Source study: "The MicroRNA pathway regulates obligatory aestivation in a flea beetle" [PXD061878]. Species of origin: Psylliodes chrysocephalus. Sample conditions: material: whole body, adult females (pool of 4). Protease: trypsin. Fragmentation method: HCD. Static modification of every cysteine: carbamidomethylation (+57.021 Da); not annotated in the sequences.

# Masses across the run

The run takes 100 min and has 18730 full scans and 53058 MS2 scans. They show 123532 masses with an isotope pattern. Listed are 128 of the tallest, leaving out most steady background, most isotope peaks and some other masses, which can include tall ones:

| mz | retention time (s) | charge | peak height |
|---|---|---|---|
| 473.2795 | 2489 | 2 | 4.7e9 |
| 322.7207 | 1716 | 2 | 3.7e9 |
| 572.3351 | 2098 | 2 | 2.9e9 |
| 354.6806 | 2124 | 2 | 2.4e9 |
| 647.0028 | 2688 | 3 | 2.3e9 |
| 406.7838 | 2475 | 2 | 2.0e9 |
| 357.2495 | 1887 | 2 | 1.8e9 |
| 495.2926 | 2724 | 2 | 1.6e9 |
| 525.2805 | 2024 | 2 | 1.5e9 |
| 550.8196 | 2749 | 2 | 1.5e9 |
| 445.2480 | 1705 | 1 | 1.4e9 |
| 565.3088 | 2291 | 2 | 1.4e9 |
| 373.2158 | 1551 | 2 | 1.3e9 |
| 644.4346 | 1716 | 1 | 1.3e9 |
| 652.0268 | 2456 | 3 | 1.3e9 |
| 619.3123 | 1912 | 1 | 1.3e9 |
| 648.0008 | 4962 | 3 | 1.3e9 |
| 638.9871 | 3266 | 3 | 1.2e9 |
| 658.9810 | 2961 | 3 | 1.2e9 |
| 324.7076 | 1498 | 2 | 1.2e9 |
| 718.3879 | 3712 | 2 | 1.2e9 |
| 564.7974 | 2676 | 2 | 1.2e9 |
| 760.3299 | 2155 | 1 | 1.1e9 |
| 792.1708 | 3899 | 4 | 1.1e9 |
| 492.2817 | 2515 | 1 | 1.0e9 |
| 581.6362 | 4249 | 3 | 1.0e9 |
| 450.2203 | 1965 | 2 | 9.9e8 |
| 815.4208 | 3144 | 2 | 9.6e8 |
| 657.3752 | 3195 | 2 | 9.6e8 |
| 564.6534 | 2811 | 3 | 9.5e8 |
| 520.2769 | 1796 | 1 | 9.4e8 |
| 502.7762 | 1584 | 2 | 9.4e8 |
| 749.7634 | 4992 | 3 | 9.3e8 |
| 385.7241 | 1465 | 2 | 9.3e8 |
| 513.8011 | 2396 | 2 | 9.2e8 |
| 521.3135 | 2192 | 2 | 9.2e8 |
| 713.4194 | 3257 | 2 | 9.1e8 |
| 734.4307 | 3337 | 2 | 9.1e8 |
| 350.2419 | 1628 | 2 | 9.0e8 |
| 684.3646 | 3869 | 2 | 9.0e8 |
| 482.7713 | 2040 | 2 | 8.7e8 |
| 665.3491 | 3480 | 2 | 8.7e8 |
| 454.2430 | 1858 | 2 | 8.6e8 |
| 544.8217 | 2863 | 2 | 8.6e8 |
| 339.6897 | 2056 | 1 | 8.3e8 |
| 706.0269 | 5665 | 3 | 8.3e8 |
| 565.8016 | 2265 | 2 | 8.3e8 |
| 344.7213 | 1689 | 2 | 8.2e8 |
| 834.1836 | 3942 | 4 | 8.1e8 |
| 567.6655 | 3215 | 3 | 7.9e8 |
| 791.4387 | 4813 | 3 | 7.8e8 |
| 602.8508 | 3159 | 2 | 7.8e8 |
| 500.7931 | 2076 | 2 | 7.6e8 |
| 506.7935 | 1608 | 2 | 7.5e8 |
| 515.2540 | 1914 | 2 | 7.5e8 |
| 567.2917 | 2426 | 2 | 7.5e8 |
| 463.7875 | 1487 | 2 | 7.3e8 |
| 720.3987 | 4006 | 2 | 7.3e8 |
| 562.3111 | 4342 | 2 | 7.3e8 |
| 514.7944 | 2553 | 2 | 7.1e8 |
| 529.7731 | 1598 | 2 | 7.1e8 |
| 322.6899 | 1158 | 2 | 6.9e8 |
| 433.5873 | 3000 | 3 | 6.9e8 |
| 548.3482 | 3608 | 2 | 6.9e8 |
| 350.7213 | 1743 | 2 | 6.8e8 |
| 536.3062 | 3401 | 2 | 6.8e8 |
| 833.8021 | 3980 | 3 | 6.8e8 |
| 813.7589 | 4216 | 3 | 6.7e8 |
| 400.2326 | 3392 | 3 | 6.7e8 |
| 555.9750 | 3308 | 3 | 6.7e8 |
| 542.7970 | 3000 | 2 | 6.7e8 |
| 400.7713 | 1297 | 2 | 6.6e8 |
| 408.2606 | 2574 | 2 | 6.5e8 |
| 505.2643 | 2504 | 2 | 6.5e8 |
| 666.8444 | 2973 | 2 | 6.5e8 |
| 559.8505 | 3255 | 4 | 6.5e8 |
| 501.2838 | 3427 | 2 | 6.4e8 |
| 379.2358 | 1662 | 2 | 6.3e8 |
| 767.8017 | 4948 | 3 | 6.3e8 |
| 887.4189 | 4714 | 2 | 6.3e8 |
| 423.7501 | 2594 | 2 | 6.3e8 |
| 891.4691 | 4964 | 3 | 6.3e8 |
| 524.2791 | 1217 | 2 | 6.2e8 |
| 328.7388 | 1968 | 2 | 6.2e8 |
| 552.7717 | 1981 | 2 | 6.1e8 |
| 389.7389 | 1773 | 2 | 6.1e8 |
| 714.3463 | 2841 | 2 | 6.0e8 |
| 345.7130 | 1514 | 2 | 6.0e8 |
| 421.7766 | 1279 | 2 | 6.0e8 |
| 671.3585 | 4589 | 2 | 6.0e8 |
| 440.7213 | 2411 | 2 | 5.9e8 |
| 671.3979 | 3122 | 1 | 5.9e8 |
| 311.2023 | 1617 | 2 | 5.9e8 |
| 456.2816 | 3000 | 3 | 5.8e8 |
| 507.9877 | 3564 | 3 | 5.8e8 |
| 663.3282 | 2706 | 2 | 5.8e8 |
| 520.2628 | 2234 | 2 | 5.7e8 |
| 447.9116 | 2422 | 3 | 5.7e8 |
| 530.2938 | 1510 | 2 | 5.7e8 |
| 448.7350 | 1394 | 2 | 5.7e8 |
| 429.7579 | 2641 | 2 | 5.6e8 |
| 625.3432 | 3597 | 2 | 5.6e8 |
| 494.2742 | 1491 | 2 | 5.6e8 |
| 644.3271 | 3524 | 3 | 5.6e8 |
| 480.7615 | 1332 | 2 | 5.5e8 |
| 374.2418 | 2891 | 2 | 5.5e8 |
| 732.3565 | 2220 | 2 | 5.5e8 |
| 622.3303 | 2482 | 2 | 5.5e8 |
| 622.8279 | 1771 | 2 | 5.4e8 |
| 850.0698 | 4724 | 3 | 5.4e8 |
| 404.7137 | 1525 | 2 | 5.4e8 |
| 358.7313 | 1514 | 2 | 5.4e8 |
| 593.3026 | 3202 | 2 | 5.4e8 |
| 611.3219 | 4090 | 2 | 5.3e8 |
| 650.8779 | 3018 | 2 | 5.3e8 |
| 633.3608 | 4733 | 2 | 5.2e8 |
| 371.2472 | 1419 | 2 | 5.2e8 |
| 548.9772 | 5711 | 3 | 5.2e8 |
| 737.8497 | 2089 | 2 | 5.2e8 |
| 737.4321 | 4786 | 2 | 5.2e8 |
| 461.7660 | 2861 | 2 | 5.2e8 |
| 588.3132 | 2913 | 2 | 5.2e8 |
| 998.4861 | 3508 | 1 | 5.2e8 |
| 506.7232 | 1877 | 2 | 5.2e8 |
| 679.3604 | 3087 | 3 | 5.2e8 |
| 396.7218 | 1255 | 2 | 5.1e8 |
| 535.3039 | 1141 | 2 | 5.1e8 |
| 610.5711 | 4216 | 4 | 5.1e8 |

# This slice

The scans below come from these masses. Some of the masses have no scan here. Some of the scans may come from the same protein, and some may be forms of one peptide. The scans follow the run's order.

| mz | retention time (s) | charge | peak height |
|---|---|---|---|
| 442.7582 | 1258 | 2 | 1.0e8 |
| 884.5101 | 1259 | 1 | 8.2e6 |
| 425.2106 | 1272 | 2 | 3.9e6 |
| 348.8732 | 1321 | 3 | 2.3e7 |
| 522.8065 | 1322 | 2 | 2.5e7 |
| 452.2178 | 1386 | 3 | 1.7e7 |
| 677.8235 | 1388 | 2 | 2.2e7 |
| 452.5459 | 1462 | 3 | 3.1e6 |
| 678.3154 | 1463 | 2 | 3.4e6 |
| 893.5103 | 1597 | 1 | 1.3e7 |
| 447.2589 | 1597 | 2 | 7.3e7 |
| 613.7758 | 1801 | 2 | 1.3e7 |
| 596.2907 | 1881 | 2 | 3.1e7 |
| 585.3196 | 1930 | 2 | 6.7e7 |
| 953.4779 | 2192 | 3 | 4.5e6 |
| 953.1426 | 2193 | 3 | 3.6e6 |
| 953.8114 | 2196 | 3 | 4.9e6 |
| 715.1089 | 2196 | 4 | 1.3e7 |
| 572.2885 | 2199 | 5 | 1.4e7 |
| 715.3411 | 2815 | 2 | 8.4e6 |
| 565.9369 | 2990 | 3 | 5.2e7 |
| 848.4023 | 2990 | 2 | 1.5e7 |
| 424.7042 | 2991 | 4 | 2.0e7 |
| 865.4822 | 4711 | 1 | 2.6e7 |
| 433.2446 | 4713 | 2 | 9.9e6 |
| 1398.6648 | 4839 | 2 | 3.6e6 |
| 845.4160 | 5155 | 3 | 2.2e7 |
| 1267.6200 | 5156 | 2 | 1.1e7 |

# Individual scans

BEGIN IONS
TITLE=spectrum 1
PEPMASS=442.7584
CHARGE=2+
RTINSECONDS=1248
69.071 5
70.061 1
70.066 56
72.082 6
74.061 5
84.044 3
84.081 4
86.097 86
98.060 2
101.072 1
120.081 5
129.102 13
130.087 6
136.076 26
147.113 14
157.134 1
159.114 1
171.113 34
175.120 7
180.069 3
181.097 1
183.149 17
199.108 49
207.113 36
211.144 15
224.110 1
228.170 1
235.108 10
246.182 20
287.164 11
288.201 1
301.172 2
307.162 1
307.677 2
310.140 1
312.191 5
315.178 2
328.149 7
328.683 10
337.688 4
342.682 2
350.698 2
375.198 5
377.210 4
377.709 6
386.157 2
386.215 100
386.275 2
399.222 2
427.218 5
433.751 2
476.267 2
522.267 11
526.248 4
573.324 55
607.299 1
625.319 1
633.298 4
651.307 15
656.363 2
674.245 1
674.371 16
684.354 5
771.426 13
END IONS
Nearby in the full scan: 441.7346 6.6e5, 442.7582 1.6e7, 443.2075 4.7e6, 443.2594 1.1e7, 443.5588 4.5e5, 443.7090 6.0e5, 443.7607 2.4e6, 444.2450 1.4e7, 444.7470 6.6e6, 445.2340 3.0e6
Best candidate: IPTPTEVK
Estimated confidence: 99%
From: GH18 domain-containing protein (PSYICH_LOCUS14918, A0A9P0D5I4)
Peak identities: y(1) +K at 147.113, y(2) +V at 246.182, y(4) +TE at 476.267, y(5) +P at 573.324, y(5)^2 at 287.164, y(6) +T at 674.371, y(6)^2 at 337.688, y(7) +P at 771.426, y(7)^2 at 386.215, b(2) +IP at 211.144, b(3) +T at 312.191, y(1)-18 at 129.102, y(1)-17 at 130.087, y(2)-18 at 228.170, y(6)-18 at 656.363, y(6)-18^2 at 328.683, y(7)-18^2 at 377.210, a(2) at 183.149, parent-18^2 at 433.751, int PT-28 at 171.113, int PT-18 at 181.097, int PT at 199.108, int PTE-18 at 310.140, int PTE at 328.149, int PTEV at 427.218, int PTPTE at 526.248, int PTPTEV at 625.319, immonium P at 70.066, immonium V at 72.082, immonium T at 74.061, immonium E-18 at 84.044, immonium K-17 at 84.081, immonium L/I at 86.097

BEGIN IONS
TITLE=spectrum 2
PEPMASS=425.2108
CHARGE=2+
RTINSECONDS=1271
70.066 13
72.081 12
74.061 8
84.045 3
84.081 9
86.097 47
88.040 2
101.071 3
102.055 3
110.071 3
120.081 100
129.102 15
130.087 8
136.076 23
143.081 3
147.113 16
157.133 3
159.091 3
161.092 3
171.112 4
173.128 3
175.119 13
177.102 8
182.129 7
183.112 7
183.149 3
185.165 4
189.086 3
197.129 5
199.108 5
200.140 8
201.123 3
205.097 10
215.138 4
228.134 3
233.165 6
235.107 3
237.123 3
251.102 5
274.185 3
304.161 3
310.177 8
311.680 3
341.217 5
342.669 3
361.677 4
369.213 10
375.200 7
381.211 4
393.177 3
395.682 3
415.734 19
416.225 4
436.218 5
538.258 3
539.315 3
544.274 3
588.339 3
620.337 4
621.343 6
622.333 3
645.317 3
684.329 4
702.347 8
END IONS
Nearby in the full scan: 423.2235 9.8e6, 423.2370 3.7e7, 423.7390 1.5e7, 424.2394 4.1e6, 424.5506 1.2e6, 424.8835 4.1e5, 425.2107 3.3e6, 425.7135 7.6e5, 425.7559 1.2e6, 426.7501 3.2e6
Best candidate: FGTYAYK
Estimated confidence: 99%
From: GH18 domain-containing protein (PSYICH_LOCUS14918, A0A9P0D5I4)
Peak identities: y(1) +K at 147.113, y(2) +Y at 310.177, y(3) +A at 381.211, y(4) +Y at 544.274, y(5) +T at 645.317, y(6) +G at 702.347, b(2) +FG at 205.097, y(1)-18 at 129.102, y(1)-17 at 130.087, y(6)-18 at 684.329, y(6)-18^2 at 342.669, a(2) at 177.102, int GTYA at 393.177, immonium T at 74.061, immonium K-17 at 84.081, immonium F at 120.081, immonium Y at 136.076

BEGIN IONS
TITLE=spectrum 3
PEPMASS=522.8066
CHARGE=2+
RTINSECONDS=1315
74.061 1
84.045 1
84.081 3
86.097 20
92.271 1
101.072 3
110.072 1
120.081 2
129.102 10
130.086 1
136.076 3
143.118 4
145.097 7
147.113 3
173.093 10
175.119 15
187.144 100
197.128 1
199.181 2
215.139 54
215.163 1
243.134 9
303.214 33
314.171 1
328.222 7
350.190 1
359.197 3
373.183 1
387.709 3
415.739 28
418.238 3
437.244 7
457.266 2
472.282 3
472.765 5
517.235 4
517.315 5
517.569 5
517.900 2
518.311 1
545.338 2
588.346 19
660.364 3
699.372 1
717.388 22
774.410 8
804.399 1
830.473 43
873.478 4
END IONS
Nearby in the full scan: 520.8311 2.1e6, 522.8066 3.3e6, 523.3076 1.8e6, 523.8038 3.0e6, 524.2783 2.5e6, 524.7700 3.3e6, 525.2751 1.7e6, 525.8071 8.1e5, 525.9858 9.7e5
Best candidate: TILEAVDKR
Estimated confidence: 99%
From: GH18 domain-containing protein (PSYICH_LOCUS14918, A0A9P0D5I4)
Peak identities: y(1) +R at 175.119, y(2) +K at 303.214, y(3) +D at 418.238, y(5) +AV at 588.346, y(6) +E at 717.388, y(6)^2 at 359.197, y(7) +L at 830.473, y(7)^2 at 415.739, y(8)^2 +I at 472.282, b(2) +TI at 215.139, b(3) +L at 328.222, b(4) +E at 457.266, y(6)-18 at 699.372, y(6)-18^2 at 350.190, b(2)-18 at 197.128, a(1) at 74.061, a(2) at 187.144, int LE at 243.134, int LEA at 314.171, immonium E-18 at 84.045, immonium K-17 at 84.081, immonium L/I at 86.097

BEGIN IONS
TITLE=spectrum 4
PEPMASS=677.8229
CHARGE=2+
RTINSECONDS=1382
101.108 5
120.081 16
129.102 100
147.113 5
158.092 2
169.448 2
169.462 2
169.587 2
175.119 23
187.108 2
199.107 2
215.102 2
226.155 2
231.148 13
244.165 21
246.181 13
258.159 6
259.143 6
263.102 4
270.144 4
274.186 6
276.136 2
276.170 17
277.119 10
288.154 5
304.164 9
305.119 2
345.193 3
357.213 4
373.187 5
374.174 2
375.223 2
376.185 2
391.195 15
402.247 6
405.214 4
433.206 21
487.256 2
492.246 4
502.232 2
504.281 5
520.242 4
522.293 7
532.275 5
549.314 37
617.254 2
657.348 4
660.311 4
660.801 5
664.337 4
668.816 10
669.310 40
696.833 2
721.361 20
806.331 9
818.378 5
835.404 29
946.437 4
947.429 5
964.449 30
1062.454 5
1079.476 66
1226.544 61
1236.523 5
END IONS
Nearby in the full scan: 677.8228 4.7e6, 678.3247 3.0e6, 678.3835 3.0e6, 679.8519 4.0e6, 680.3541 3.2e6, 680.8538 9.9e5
Best candidate: KFDENGDFQVR
Estimated confidence: 99%
From: GH18 domain-containing protein (PSYICH_LOCUS14918, A0A9P0D5I4)
Peak identities: y(1) +R at 175.119, y(2) +V at 274.186, y(3) +Q at 402.247, y(4) +F at 549.314, y(5) +D at 664.337, y(6) +G at 721.361, y(7) +N at 835.404, y(8) +E at 964.449, y(9) +D at 1079.476, y(10) +F at 1226.544, b(2) +KF at 276.170, b(3) +D at 391.195, b(4) +E at 520.242, b(7) +NGD at 806.331, y(1)-17 at 158.092, y(7)-17 at 818.378, y(8)-18 at 946.437, y(8)-17 at 947.429, y(9)-17 at 1062.454, b(2)-18 at 258.159, b(2)-17 at 259.143, b(3)-18 at 373.187, b(3)-17 at 374.174, b(4)-18 at 502.232, b(5)-17 at 617.254, a(1) at 101.108, a(4) at 492.246, parent-18^2 at 668.816, parent-17^2 at 669.310, int FD at 263.102, int FQ at 276.136, immonium F at 120.081

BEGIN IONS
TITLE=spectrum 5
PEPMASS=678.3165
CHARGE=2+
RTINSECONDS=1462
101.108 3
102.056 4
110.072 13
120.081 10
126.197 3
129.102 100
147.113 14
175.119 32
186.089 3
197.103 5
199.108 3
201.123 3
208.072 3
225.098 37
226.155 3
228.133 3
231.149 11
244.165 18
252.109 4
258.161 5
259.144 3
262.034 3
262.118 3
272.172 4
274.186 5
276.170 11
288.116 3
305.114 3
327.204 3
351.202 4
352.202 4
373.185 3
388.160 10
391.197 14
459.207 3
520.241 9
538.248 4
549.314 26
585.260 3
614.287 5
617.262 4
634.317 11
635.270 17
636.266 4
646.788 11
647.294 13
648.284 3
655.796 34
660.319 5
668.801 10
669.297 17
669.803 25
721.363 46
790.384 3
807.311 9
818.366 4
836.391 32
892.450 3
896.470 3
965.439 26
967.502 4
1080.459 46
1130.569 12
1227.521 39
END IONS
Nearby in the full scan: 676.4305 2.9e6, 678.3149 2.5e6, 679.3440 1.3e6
Against scan 4, this peptide measures about 0.99 Da heavier. Recurring here: that scan's b(2), b(3), b(4), y(1), y(2), y(4) and y(6). Moved by the same mass: that scan's b(7) to 807.311, y(7) to 836.391, y(8) to 965.439, y(9) to 1080.459, y(10) to 1227.521.
Best candidate: KFDEN[Deamidated]GDFQVR
Estimated confidence: 99%
From: GH18 domain-containing protein (PSYICH_LOCUS14918, A0A9P0D5I4)
Peak identities: y(1) +R at 175.119, y(2) +V at 274.186, y(4) +FQ at 549.314, y(6) +GD at 721.363, y(7) +N[Deamidated] at 836.391, y(8) +E at 965.439, y(9) +D at 1080.459, y(10) +F at 1227.521, b(2) +KF at 276.170, b(3) +D at 391.197, b(4) +E at 520.241, b(5) +N[Deamidated] at 635.270, b(7) +GD at 807.311, b(2)-18 at 258.161, b(2)-17 at 259.144, b(3)-18 at 373.185, b(5)-18 at 617.262, a(1) at 101.108, parent-17^2 at 669.803, int QV at 228.133, immonium E at 102.056, immonium F at 120.081

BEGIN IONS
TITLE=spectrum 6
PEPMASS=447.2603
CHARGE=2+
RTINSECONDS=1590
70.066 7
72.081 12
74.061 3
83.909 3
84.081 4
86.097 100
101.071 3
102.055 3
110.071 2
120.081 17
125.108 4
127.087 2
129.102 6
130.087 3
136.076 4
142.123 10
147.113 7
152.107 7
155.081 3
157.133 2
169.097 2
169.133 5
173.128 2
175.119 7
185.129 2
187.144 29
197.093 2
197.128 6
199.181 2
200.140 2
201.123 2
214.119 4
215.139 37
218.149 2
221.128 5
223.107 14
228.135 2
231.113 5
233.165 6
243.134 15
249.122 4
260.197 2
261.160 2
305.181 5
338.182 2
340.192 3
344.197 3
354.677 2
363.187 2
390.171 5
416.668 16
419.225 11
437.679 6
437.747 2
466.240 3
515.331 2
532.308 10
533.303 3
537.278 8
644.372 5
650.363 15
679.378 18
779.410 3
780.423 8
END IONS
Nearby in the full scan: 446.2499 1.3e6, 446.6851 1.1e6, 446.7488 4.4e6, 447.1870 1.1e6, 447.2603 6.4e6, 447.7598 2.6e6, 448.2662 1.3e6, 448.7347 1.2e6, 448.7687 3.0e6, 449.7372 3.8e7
Best candidate: LTFINSAK
Estimated confidence: 99%
From: GH18 domain-containing protein (PSYICH_LOCUS14918, A0A9P0D5I4)
Peak identities: y(1) +K at 147.113, y(2) +A at 218.149, y(3) +S at 305.181, y(4) +N at 419.225, y(5) +I at 532.308, y(6) +F at 679.378, y(6)^2 at 340.192, y(7) +T at 780.423, b(2) +LT at 215.139, y(1)-18 at 129.102, y(1)-17 at 130.087, y(2)-18 at 200.140, y(2)-17 at 201.123, b(2)-18 at 197.128, b(3)-18 at 344.197, a(2) at 187.144, int TF-28 at 221.128, int IN at 228.135, int TF-18 at 231.113, int FI-28 at 233.165, int TF at 249.122, int FI at 261.160, immonium T at 74.061, immonium K-17 at 84.081, immonium L/I at 86.097, immonium F at 120.081

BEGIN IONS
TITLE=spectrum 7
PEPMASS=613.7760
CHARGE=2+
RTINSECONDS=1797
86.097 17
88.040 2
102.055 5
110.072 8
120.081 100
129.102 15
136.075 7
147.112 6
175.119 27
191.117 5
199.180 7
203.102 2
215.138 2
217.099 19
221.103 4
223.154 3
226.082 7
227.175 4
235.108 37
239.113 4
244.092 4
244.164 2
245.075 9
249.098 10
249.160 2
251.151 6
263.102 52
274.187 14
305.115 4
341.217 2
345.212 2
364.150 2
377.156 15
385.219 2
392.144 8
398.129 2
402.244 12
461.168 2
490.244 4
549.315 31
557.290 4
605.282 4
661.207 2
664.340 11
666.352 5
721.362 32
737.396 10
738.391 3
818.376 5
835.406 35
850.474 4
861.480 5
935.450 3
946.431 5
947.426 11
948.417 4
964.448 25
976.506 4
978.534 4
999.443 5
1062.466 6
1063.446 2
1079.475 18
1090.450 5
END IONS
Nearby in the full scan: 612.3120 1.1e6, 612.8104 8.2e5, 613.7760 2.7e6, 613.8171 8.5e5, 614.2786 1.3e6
Relative to scan 4, this peptide measures about 128.09 Da lighter. Shared peaks include scan 4's y(2), y(3), y(4), y(5), y(6), y(7), y(8) and y(9). Shifted by that mass: that scan's b(3) to 263.102 (b(2) here), b(4) to 392.144 (b(3) here).
Best candidate: FDENGDFQVR
Estimated confidence: 99%
From: GH18 domain-containing protein (PSYICH_LOCUS14918, A0A9P0D5I4)
Peak identities: y(1) +R at 175.119, y(2) +V at 274.187, y(3) +Q at 402.244, y(4) +F at 549.315, y(5) +D at 664.340, y(6) +G at 721.362, y(7) +N at 835.406, y(8) +E at 964.448, y(9) +D at 1079.475, b(2) +FD at 263.102, b(3) +E at 392.144, y(3)-17 at 385.219, y(7)-17 at 818.376, y(8)-18 at 946.431, y(8)-17 at 947.426, b(6)-17 at 661.207, a(2) at 235.108, a(3) at 364.150, int EN-18 at 226.082, int EN at 244.092, int DE at 245.075, immonium D at 88.040, immonium E at 102.055, immonium F at 120.081

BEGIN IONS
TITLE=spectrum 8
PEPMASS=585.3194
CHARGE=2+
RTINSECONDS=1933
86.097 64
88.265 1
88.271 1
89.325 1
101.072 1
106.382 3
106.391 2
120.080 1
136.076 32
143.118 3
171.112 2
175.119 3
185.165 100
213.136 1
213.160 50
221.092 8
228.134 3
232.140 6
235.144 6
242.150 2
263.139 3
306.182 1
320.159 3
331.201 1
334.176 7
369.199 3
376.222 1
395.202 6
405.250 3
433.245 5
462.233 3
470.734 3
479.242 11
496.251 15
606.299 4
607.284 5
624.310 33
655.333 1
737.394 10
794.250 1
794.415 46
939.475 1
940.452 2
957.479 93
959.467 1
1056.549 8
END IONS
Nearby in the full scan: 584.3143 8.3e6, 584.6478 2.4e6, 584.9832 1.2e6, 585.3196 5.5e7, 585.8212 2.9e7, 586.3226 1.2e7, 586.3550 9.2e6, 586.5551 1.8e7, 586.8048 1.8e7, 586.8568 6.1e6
Best candidate: IVYGIQTYGR
Estimated confidence: 99%
From: GH18 domain-containing protein (PSYICH_LOCUS14918, A0A9P0D5I4)
Peak identities: y(1) +R at 175.119, y(2) +G at 232.140, y(3) +Y at 395.202, y(4) +T at 496.251, y(5) +Q at 624.310, y(6) +I at 737.394, y(6)^2 at 369.199, y(7) +G at 794.415, y(8) +Y at 957.479, y(8)^2 at 479.242, y(9) +V at 1056.549, b(2) +IV at 213.160, b(3) +Y at 376.222, b(4) +G at 433.245, y(5)-18 at 606.299, y(5)-17 at 607.284, y(8)-18 at 939.475, y(8)-17 at 940.452, y(8)-17^2 at 470.734, a(2) at 185.165, a(4) at 405.250, int GI-28 at 143.118, int GI at 171.112, int YG at 221.092, int VY-28 at 235.144, int IQ at 242.150, int VY at 263.139, int VYG at 320.159, int YGI at 334.176, int YGIQ at 462.233, immonium L/I at 86.097, immonium Q at 101.072, immonium Y at 136.076

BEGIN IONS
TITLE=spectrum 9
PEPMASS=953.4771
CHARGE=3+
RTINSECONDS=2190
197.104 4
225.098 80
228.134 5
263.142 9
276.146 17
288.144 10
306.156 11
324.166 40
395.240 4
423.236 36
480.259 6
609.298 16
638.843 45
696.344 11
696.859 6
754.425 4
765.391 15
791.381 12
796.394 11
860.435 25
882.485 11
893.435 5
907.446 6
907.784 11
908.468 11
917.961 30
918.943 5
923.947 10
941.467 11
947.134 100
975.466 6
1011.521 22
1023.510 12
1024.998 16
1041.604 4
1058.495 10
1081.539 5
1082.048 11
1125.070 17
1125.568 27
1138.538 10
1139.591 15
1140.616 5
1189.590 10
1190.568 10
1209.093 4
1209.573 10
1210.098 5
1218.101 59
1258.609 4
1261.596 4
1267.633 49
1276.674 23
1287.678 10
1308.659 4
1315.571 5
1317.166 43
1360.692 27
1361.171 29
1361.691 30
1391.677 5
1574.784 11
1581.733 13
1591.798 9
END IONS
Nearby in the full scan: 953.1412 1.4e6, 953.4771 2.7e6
Best candidate: HSVVGESIVDDKAEDHKEQFTAFIR as its M+1 isotope
Estimated confidence: 99%
From: GH18 domain-containing protein (PSYICH_LOCUS14918, A0A9P0D5I4)
Peak identities: y(6) at 754.425, y(7) +Q at 882.485, y(8) +E at 1011.521, y(10) +HK at 1276.674, y(10)^2 at 638.843, y(13) +AED at 1591.798, y(13)^2 at 796.394, y(14)^2 +K at 860.435, y(15)^2 +D at 917.961, y(16)^2 +D at 975.466, y(17)^2 +V at 1024.998, y(18)^2 +I at 1081.539, y(19)^2 +S at 1125.070, y(20)^2 +E at 1189.590, y(21)^2 +G at 1218.101, y(22)^2 +V at 1267.633, y(23)^2 +V at 1317.166, y(24)^2 +S at 1360.692, b(2) +HS at 225.098, b(3) +V at 324.166, b(4) +V at 423.236, b(5) +G at 480.259, b(6) +E at 609.298, b(7) +S at 696.344, b(9) +IV at 908.468, b(10) +D at 1023.510, b(11) +D at 1138.538, b(15) at 1581.733, b(15)^2 at 791.381, b(17)^2 +HK at 923.947, y(13)-17 at 1574.784, y(21)-18^2 at 1209.093, y(21)-17^2 at 1209.573, y(22)-18^2 at 1258.609, y(23)-17^2 at 1308.659, b(3)-18 at 306.156, a(2) at 197.104, a(4) at 395.240, parent-18^3 at 947.134, y(18)^2 isotope at 1082.048, y(19)^2 isotope at 1125.568

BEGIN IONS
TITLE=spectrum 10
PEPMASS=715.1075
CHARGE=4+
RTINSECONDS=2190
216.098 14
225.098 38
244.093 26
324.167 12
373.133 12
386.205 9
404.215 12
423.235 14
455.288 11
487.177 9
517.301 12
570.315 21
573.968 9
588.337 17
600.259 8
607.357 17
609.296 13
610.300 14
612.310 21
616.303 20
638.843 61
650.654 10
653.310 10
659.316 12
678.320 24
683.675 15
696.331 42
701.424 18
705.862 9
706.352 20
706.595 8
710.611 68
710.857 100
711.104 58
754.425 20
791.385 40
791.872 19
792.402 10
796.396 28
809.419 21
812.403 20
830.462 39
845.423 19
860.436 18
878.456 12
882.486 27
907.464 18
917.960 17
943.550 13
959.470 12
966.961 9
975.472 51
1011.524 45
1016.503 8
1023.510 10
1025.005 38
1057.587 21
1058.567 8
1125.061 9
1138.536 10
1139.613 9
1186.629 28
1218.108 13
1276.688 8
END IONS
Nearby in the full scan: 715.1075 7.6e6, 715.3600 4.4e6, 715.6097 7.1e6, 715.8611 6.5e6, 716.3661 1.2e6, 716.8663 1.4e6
Best candidate: HSVVGESIVDDKAEDHKEQFTAFIR
Estimated confidence: 99%
From: GH18 domain-containing protein (PSYICH_LOCUS14918, A0A9P0D5I4)
Peak identities: y(5) at 607.357, y(6) +F at 754.425, y(7) +Q at 882.486, y(8) +E at 1011.524, y(9) +K at 1139.613, y(9)^2 at 570.315, y(10) +H at 1276.688, y(10)^2 at 638.843, y(13)^2 +AED at 796.396, y(14)^2 +K at 860.436, y(14)^3 at 573.968, y(15)^2 +D at 917.960, y(15)^3 at 612.310, y(16)^2 +D at 975.472, y(16)^3 at 650.654, y(17)^2 +V at 1025.005, y(17)^3 at 683.675, y(19)^2 +SI at 1125.061, y(21)^2 +GE at 1218.108, y(21)^3 at 812.403, y(22)^3 +V at 845.423, y(23)^3 +V at 878.456, y(24)^3 +S at 907.464, b(2) +HS at 225.098, b(3) +V at 324.167, b(4) +V at 423.235, b(6) +GE at 609.296, b(7) +S at 696.331, b(8) +I at 809.419, b(10) +VD at 1023.510, b(11) +D at 1138.536, b(15)^2 at 791.385, b(17)^3 +HK at 616.303, b(18)^3 +E at 659.316, y(16)-17^2 at 966.961, y(17)-17^2 at 1016.503, b(7)-18 at 678.320, parent-18^4 at 710.611, parent-17^4 at 710.857, int KEQ at 386.205, parent-17^4 isotope at 711.104

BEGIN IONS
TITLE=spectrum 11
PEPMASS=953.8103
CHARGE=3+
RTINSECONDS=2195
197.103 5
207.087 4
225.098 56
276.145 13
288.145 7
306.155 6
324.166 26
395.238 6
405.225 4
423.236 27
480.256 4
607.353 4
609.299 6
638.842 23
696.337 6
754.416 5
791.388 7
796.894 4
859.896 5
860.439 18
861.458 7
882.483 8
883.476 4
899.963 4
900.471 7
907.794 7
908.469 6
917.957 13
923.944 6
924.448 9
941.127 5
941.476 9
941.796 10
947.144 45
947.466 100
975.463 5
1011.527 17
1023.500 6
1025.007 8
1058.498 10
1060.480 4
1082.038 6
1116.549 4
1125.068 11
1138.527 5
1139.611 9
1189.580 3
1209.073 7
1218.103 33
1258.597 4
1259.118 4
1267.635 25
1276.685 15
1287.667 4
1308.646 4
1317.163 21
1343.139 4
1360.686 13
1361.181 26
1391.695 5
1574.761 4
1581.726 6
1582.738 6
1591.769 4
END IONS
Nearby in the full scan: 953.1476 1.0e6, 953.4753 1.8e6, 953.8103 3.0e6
Best candidate: HSVVGESIVDDKAEDHKEQFTAFIR as its M+2 isotope
Estimated confidence: 99%
From: GH18 domain-containing protein (PSYICH_LOCUS14918, A0A9P0D5I4)
Peak identities: y(5) at 607.353, y(6) +F at 754.416, y(7) +Q at 882.483, y(8) +E at 1011.527, y(9) +K at 1139.611, y(10) +H at 1276.685, y(10)^2 at 638.842, y(11) +D at 1391.695, y(13) +AE at 1591.769, y(14)^2 +K at 860.439, y(15)^2 +D at 917.957, y(16)^2 +D at 975.463, y(17)^2 +V at 1025.007, y(19)^2 +SI at 1125.068, y(20)^2 +E at 1189.580, y(21)^2 +G at 1218.103, y(22)^2 +V at 1267.635, y(23)^2 +V at 1317.163, y(24)^2 +S at 1360.686, b(2) +HS at 225.098, b(3) +V at 324.166, b(4) +V at 423.236, b(5) +G at 480.256, b(6) +E at 609.299, b(7) +S at 696.337, b(9) +IV at 908.469, b(10) +D at 1023.500, b(11) +D at 1138.527, b(15) at 1581.726, b(15)^2 at 791.388, b(16)^2 +H at 859.896, b(17)^2 +K at 923.944, y(13)-17 at 1574.761, y(19)-17^2 at 1116.549, y(21)-18^2 at 1209.073, y(22)-17^2 at 1259.118, y(23)-17^2 at 1308.646, b(2)-18 at 207.087, b(3)-18 at 306.155, b(4)-18 at 405.225, a(2) at 197.103, a(4) at 395.238, parent-18^3 at 947.144, parent-17^3 at 947.466, b(17)^2 isotope at 924.448, y(24)^2 isotope at 1361.181, b(15) isotope at 1582.738

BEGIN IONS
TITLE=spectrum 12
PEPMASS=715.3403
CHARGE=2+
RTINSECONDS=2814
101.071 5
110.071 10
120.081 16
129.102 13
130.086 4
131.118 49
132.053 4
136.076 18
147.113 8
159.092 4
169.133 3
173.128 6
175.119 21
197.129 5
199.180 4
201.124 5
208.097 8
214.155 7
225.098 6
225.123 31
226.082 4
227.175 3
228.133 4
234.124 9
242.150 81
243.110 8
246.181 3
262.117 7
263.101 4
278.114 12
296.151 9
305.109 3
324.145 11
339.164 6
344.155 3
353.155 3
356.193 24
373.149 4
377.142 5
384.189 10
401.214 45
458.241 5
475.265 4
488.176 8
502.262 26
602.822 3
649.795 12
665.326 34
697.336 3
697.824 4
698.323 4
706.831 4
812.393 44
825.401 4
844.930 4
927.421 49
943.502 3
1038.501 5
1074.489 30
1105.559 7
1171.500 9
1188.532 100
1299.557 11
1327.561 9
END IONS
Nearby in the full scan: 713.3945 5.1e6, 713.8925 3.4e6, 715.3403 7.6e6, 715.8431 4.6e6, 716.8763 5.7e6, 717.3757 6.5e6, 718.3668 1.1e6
Best candidate: LQNFDFYTPER
Estimated confidence: 99%
From: GH18 domain-containing protein (PSYICH_LOCUS14918, A0A9P0D5I4)
Peak identities: y(1) +R at 175.119, y(3) +PE at 401.214, y(4) +T at 502.262, y(5) +Y at 665.326, y(6) +F at 812.393, y(7) +D at 927.421, y(8) +F at 1074.489, y(9) +N at 1188.532, b(2) +LQ at 242.150, b(3) +N at 356.193, y(3)-17 at 384.189, y(9)-17 at 1171.500, y(10)-17 at 1299.557, y(10)-18^2 at 649.795, b(2)-17 at 225.123, b(3)-17 at 339.164, a(2) at 214.155, parent-17^2 at 706.831, int NF-28 at 234.124, int QN at 243.110, int NF at 262.117, int FD at 263.101, immonium Q at 101.071, immonium F at 120.081, immonium Y at 136.076

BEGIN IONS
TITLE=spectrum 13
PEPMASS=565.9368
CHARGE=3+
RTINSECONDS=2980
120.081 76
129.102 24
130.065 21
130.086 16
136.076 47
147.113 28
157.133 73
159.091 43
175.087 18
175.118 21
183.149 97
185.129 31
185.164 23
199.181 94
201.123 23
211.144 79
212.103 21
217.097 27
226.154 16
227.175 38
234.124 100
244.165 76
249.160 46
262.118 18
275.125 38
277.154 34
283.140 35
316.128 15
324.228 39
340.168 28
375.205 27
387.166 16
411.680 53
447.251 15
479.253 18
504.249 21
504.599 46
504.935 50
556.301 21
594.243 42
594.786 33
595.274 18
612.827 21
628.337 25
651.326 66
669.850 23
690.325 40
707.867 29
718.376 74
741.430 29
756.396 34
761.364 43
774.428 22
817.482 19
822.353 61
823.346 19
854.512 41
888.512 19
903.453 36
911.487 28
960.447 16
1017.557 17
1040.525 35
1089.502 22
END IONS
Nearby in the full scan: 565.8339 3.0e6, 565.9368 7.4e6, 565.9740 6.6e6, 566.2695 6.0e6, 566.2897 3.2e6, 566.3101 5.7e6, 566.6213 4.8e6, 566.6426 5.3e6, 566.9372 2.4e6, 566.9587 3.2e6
Best candidate: HHFDGIDLAWEMPK
Estimated confidence: 99%
From: GH18 domain-containing protein (PSYICH_LOCUS14918, A0A9P0D5I4)
Peak identities: y(1) +K at 147.113, y(2) +P at 244.165, y(3) +M at 375.205, y(4) +E at 504.249, y(5) +W at 690.325, y(6) +A at 761.364, b(2) +HH at 275.125, b(5) +FDG at 594.243, b(7) +ID at 822.353, b(7)^2 at 411.680, y(1)-18 at 129.102, y(1)-17 at 130.086, y(2)-18 at 226.154, int AWE at 387.166, immonium F at 120.081, immonium W at 159.091

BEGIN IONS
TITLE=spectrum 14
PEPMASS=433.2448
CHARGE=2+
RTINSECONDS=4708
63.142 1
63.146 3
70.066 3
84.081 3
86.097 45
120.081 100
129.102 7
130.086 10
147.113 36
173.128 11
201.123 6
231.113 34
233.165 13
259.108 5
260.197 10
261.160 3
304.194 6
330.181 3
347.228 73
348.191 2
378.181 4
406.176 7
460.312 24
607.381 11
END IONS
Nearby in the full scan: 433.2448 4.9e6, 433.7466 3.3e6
Best candidate: [Gln->pyro-Glu]-QFFISIK
Estimated confidence: 99%
From: GH18 domain-containing protein (PSYICH_LOCUS14918, A0A9P0D5I4)
Peak identities: y(1) +K at 147.113, y(2) +I at 260.197, y(3) +S at 347.228, y(4) +I at 460.312, y(5) +F at 607.381, y(5)^2 at 304.194, b(2) +[Gln->pyro-Glu]-QF at 259.108, b(3) +F at 406.176, y(1)-18 at 129.102, y(1)-17 at 130.086, a(2) at 231.113, a(3) at 378.181, int IS-28 at 173.128, int IS at 201.123, int FI-28 at 233.165, int FI at 261.160, int FIS-18 at 330.181, int FIS at 348.191, immonium K-17 at 84.081, immonium L/I at 86.097, immonium F at 120.081

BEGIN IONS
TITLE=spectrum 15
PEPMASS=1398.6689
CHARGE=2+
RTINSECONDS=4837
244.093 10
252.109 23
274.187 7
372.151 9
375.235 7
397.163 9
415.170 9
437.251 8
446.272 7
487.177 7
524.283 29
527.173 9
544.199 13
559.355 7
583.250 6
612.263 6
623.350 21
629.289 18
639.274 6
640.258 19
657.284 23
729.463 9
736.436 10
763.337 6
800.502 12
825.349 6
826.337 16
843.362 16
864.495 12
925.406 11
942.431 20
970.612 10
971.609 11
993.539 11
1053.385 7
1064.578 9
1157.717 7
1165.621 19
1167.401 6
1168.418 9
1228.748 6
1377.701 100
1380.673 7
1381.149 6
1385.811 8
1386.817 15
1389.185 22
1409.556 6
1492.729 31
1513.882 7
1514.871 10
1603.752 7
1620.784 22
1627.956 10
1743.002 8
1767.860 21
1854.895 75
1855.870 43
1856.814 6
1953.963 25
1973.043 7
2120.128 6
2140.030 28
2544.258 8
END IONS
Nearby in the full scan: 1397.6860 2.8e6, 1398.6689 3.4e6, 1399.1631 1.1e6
Best candidate: NEQDGIWVSFQDPDTAEQIVSYVR
Estimated confidence: 90%
From: GH18 domain-containing protein (PSYICH_LOCUS14918, A0A9P0D5I4)
Peak identities: y(2) +VR at 274.187, y(3) +Y at 437.251, y(4) +S at 524.283, y(5) +V at 623.350, y(6) +I at 736.436, y(7) +Q at 864.495, y(8) +E at 993.539, y(9) +A at 1064.578, y(10) +T at 1165.621, y(12) +PD at 1377.701, y(13) +D at 1492.729, y(14) +Q at 1620.784, y(15) +F at 1767.860, y(16) +S at 1854.895, y(17) +V at 1953.963, y(18) +W at 2140.030, b(2) +NE at 244.093, b(3) +Q at 372.151, b(4) +D at 487.177, b(5) +G at 544.199, b(6) +I at 657.284, b(7) +W at 843.362, b(8) +V at 942.431, y(14)-17 at 1603.752, b(5)-17 at 527.173, b(6)-18 at 639.274, b(6)-17 at 640.258, b(7)-18 at 825.349, b(7)-17 at 826.337, b(8)-17 at 925.406, a(6) at 629.289
Likely interfering peptide: HNYCTFNDDIQGTASVAVAGLLASLR, charge 2, m/z 1397.18; its peaks: b(2) at 252.109, y(3) at 375.235, b(3) at 415.170, y(4) at 446.272, y(5) at 559.355, y(7) at 729.463, y(8) at 800.502, y(15) at 1385.811

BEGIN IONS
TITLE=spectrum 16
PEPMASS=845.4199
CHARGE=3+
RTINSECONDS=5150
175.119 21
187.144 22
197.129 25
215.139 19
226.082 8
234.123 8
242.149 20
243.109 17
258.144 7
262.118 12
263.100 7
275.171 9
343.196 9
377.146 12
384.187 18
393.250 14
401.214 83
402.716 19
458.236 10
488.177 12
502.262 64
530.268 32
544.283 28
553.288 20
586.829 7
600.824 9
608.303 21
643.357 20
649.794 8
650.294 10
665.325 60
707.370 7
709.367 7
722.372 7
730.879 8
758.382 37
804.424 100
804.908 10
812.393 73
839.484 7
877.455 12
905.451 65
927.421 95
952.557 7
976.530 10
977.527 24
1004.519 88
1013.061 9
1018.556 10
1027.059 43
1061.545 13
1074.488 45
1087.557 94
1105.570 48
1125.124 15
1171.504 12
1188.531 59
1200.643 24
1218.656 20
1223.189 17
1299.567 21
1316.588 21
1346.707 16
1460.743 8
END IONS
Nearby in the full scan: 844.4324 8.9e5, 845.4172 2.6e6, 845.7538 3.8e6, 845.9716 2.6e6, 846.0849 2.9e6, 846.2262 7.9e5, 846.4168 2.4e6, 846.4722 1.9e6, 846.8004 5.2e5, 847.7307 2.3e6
Relative to scan 12, the neutral mass is about 1104.57 Da heavier. Recurring here: scan 12's y(1), y(3), y(4), y(5), y(6), y(7), y(8) and y(9). Moved by the same mass: scan 12's b(2) to 1346.707 (b(12) here), b(3) to 1460.743 (b(13) here).
Best candidate: [Gln->pyro-Glu]-QLAPHLDFVTLQNFDFYTPER
Estimated confidence: 99%
From: GH18 domain-containing protein (PSYICH_LOCUS14918, A0A9P0D5I4)
Peak identities: y(1) +R at 175.119, y(3) +PE at 401.214, y(4) +T at 502.262, y(5) +Y at 665.325, y(6) +F at 812.393, y(7) +D at 927.421, y(8) +F at 1074.488, y(9) +N at 1188.531, y(10) +Q at 1316.588, b(5) at 530.268, b(6) +L at 643.357, b(7) +D at 758.382, b(8) +F at 905.451, b(9) +V at 1004.519, b(10) +T at 1105.570, b(10)^2 at 553.288, b(11) +L at 1218.656, b(12) +Q at 1346.707, b(13) +N at 1460.743, b(13)^2 at 730.879, y(3)-17 at 384.187, y(9)-17 at 1171.504, y(10)-17 at 1299.567, y(10)-18^2 at 649.794, b(10)-18 at 1087.557, b(10)-18^2 at 544.283, b(11)-18 at 1200.643, b(11)-18^2 at 600.824, b(13)-17^2 at 722.372, a(2) at 197.129, a(8) at 877.455, a(9) at 976.530, int TL-28 at 187.144, int TL at 215.139, int NF-28 at 234.123, int LQ at 242.149, int QN at 243.109, int NF at 262.118, int DF at 263.100, int TLQ at 343.196, int NFD at 377.146, int PHLDFV at 709.367, y(10)-18^2 isotope at 650.294
Likely interfering peptide: LFITHGGLLSTLETIYHGVPVLTLPVFADQK, charge 4, m/z 845.72; its peaks: y(2) at 275.171, y(5) at 608.303, y(6) at 707.370, y(7) at 804.424, b(9) at 952.557, y(9) at 1018.556

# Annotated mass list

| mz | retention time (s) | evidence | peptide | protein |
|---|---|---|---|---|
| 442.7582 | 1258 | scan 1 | IPTPTEVK | GH18 domain-containing protein (A0A9P0D5I4) |
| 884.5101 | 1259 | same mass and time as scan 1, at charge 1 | IPTPTEVK | GH18 domain-containing protein (A0A9P0D5I4) |
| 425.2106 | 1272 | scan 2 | FGTYAYK | GH18 domain-containing protein (A0A9P0D5I4) |
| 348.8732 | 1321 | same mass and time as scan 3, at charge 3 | TILEAVDKR | GH18 domain-containing protein (A0A9P0D5I4) |
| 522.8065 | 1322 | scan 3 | TILEAVDKR | GH18 domain-containing protein (A0A9P0D5I4) |
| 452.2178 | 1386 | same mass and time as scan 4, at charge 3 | KFDENGDFQVR | GH18 domain-containing protein (A0A9P0D5I4) |
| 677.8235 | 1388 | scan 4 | KFDENGDFQVR | GH18 domain-containing protein (A0A9P0D5I4) |
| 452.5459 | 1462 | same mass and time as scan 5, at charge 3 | KFDEN[Deamidated]GDFQVR | GH18 domain-containing protein (A0A9P0D5I4) |
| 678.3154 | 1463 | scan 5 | KFDEN[Deamidated]GDFQVR | GH18 domain-containing protein (A0A9P0D5I4) |
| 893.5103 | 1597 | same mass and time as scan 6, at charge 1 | LTFINSAK | GH18 domain-containing protein (A0A9P0D5I4) |
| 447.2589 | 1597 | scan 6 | LTFINSAK | GH18 domain-containing protein (A0A9P0D5I4) |
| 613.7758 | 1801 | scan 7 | FDENGDFQVR | GH18 domain-containing protein (A0A9P0D5I4) |
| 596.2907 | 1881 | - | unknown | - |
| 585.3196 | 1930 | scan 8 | IVYGIQTYGR | GH18 domain-containing protein (A0A9P0D5I4) |
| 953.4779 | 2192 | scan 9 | HSVVGESIVDDKAEDHKEQFTAFIR as its M+1 isotope | GH18 domain-containing protein (A0A9P0D5I4) |
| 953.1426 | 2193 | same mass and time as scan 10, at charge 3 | HSVVGESIVDDKAEDHKEQFTAFIR | GH18 domain-containing protein (A0A9P0D5I4) |
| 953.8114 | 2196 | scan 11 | HSVVGESIVDDKAEDHKEQFTAFIR as its M+2 isotope | GH18 domain-containing protein (A0A9P0D5I4) |
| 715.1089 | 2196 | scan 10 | HSVVGESIVDDKAEDHKEQFTAFIR | GH18 domain-containing protein (A0A9P0D5I4) |
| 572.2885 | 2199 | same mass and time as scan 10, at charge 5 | HSVVGESIVDDKAEDHKEQFTAFIR | GH18 domain-containing protein (A0A9P0D5I4) |
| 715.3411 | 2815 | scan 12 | LQNFDFYTPER | GH18 domain-containing protein (A0A9P0D5I4) |
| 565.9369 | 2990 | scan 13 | HHFDGIDLAWEMPK | GH18 domain-containing protein (A0A9P0D5I4) |
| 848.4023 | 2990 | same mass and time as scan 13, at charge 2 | HHFDGIDLAWEMPK | GH18 domain-containing protein (A0A9P0D5I4) |
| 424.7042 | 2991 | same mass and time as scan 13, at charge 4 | HHFDGIDLAWEMPK | GH18 domain-containing protein (A0A9P0D5I4) |
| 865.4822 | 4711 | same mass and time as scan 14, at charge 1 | [Gln->pyro-Glu]-QFFISIK | GH18 domain-containing protein (A0A9P0D5I4) |
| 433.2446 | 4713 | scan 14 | [Gln->pyro-Glu]-QFFISIK | GH18 domain-containing protein (A0A9P0D5I4) |
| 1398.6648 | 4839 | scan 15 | NEQDGIWVSFQDPDTAEQIVSYVR | GH18 domain-containing protein (A0A9P0D5I4) |
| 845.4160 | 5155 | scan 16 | [Gln->pyro-Glu]-QLAPHLDFVTLQNFDFYTPER | GH18 domain-containing protein (A0A9P0D5I4) |
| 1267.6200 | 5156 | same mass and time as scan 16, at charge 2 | [Gln->pyro-Glu]-QLAPHLDFVTLQNFDFYTPER | GH18 domain-containing protein (A0A9P0D5I4) |

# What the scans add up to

- Scans 1, 2, 3, 4, 5, 6, 7, 8, 9, 10, 11, 12, 13, 14, 15 and 16: 13 peptides of GH18 domain-containing protein (PSYICH_LOCUS14918, A0A9P0D5I4). These scans cover residues 153-169, 175-188, 200-231, 262-282, 300-310, 322-331, 375-382, 414-420 and 424-447 of its 484 residues.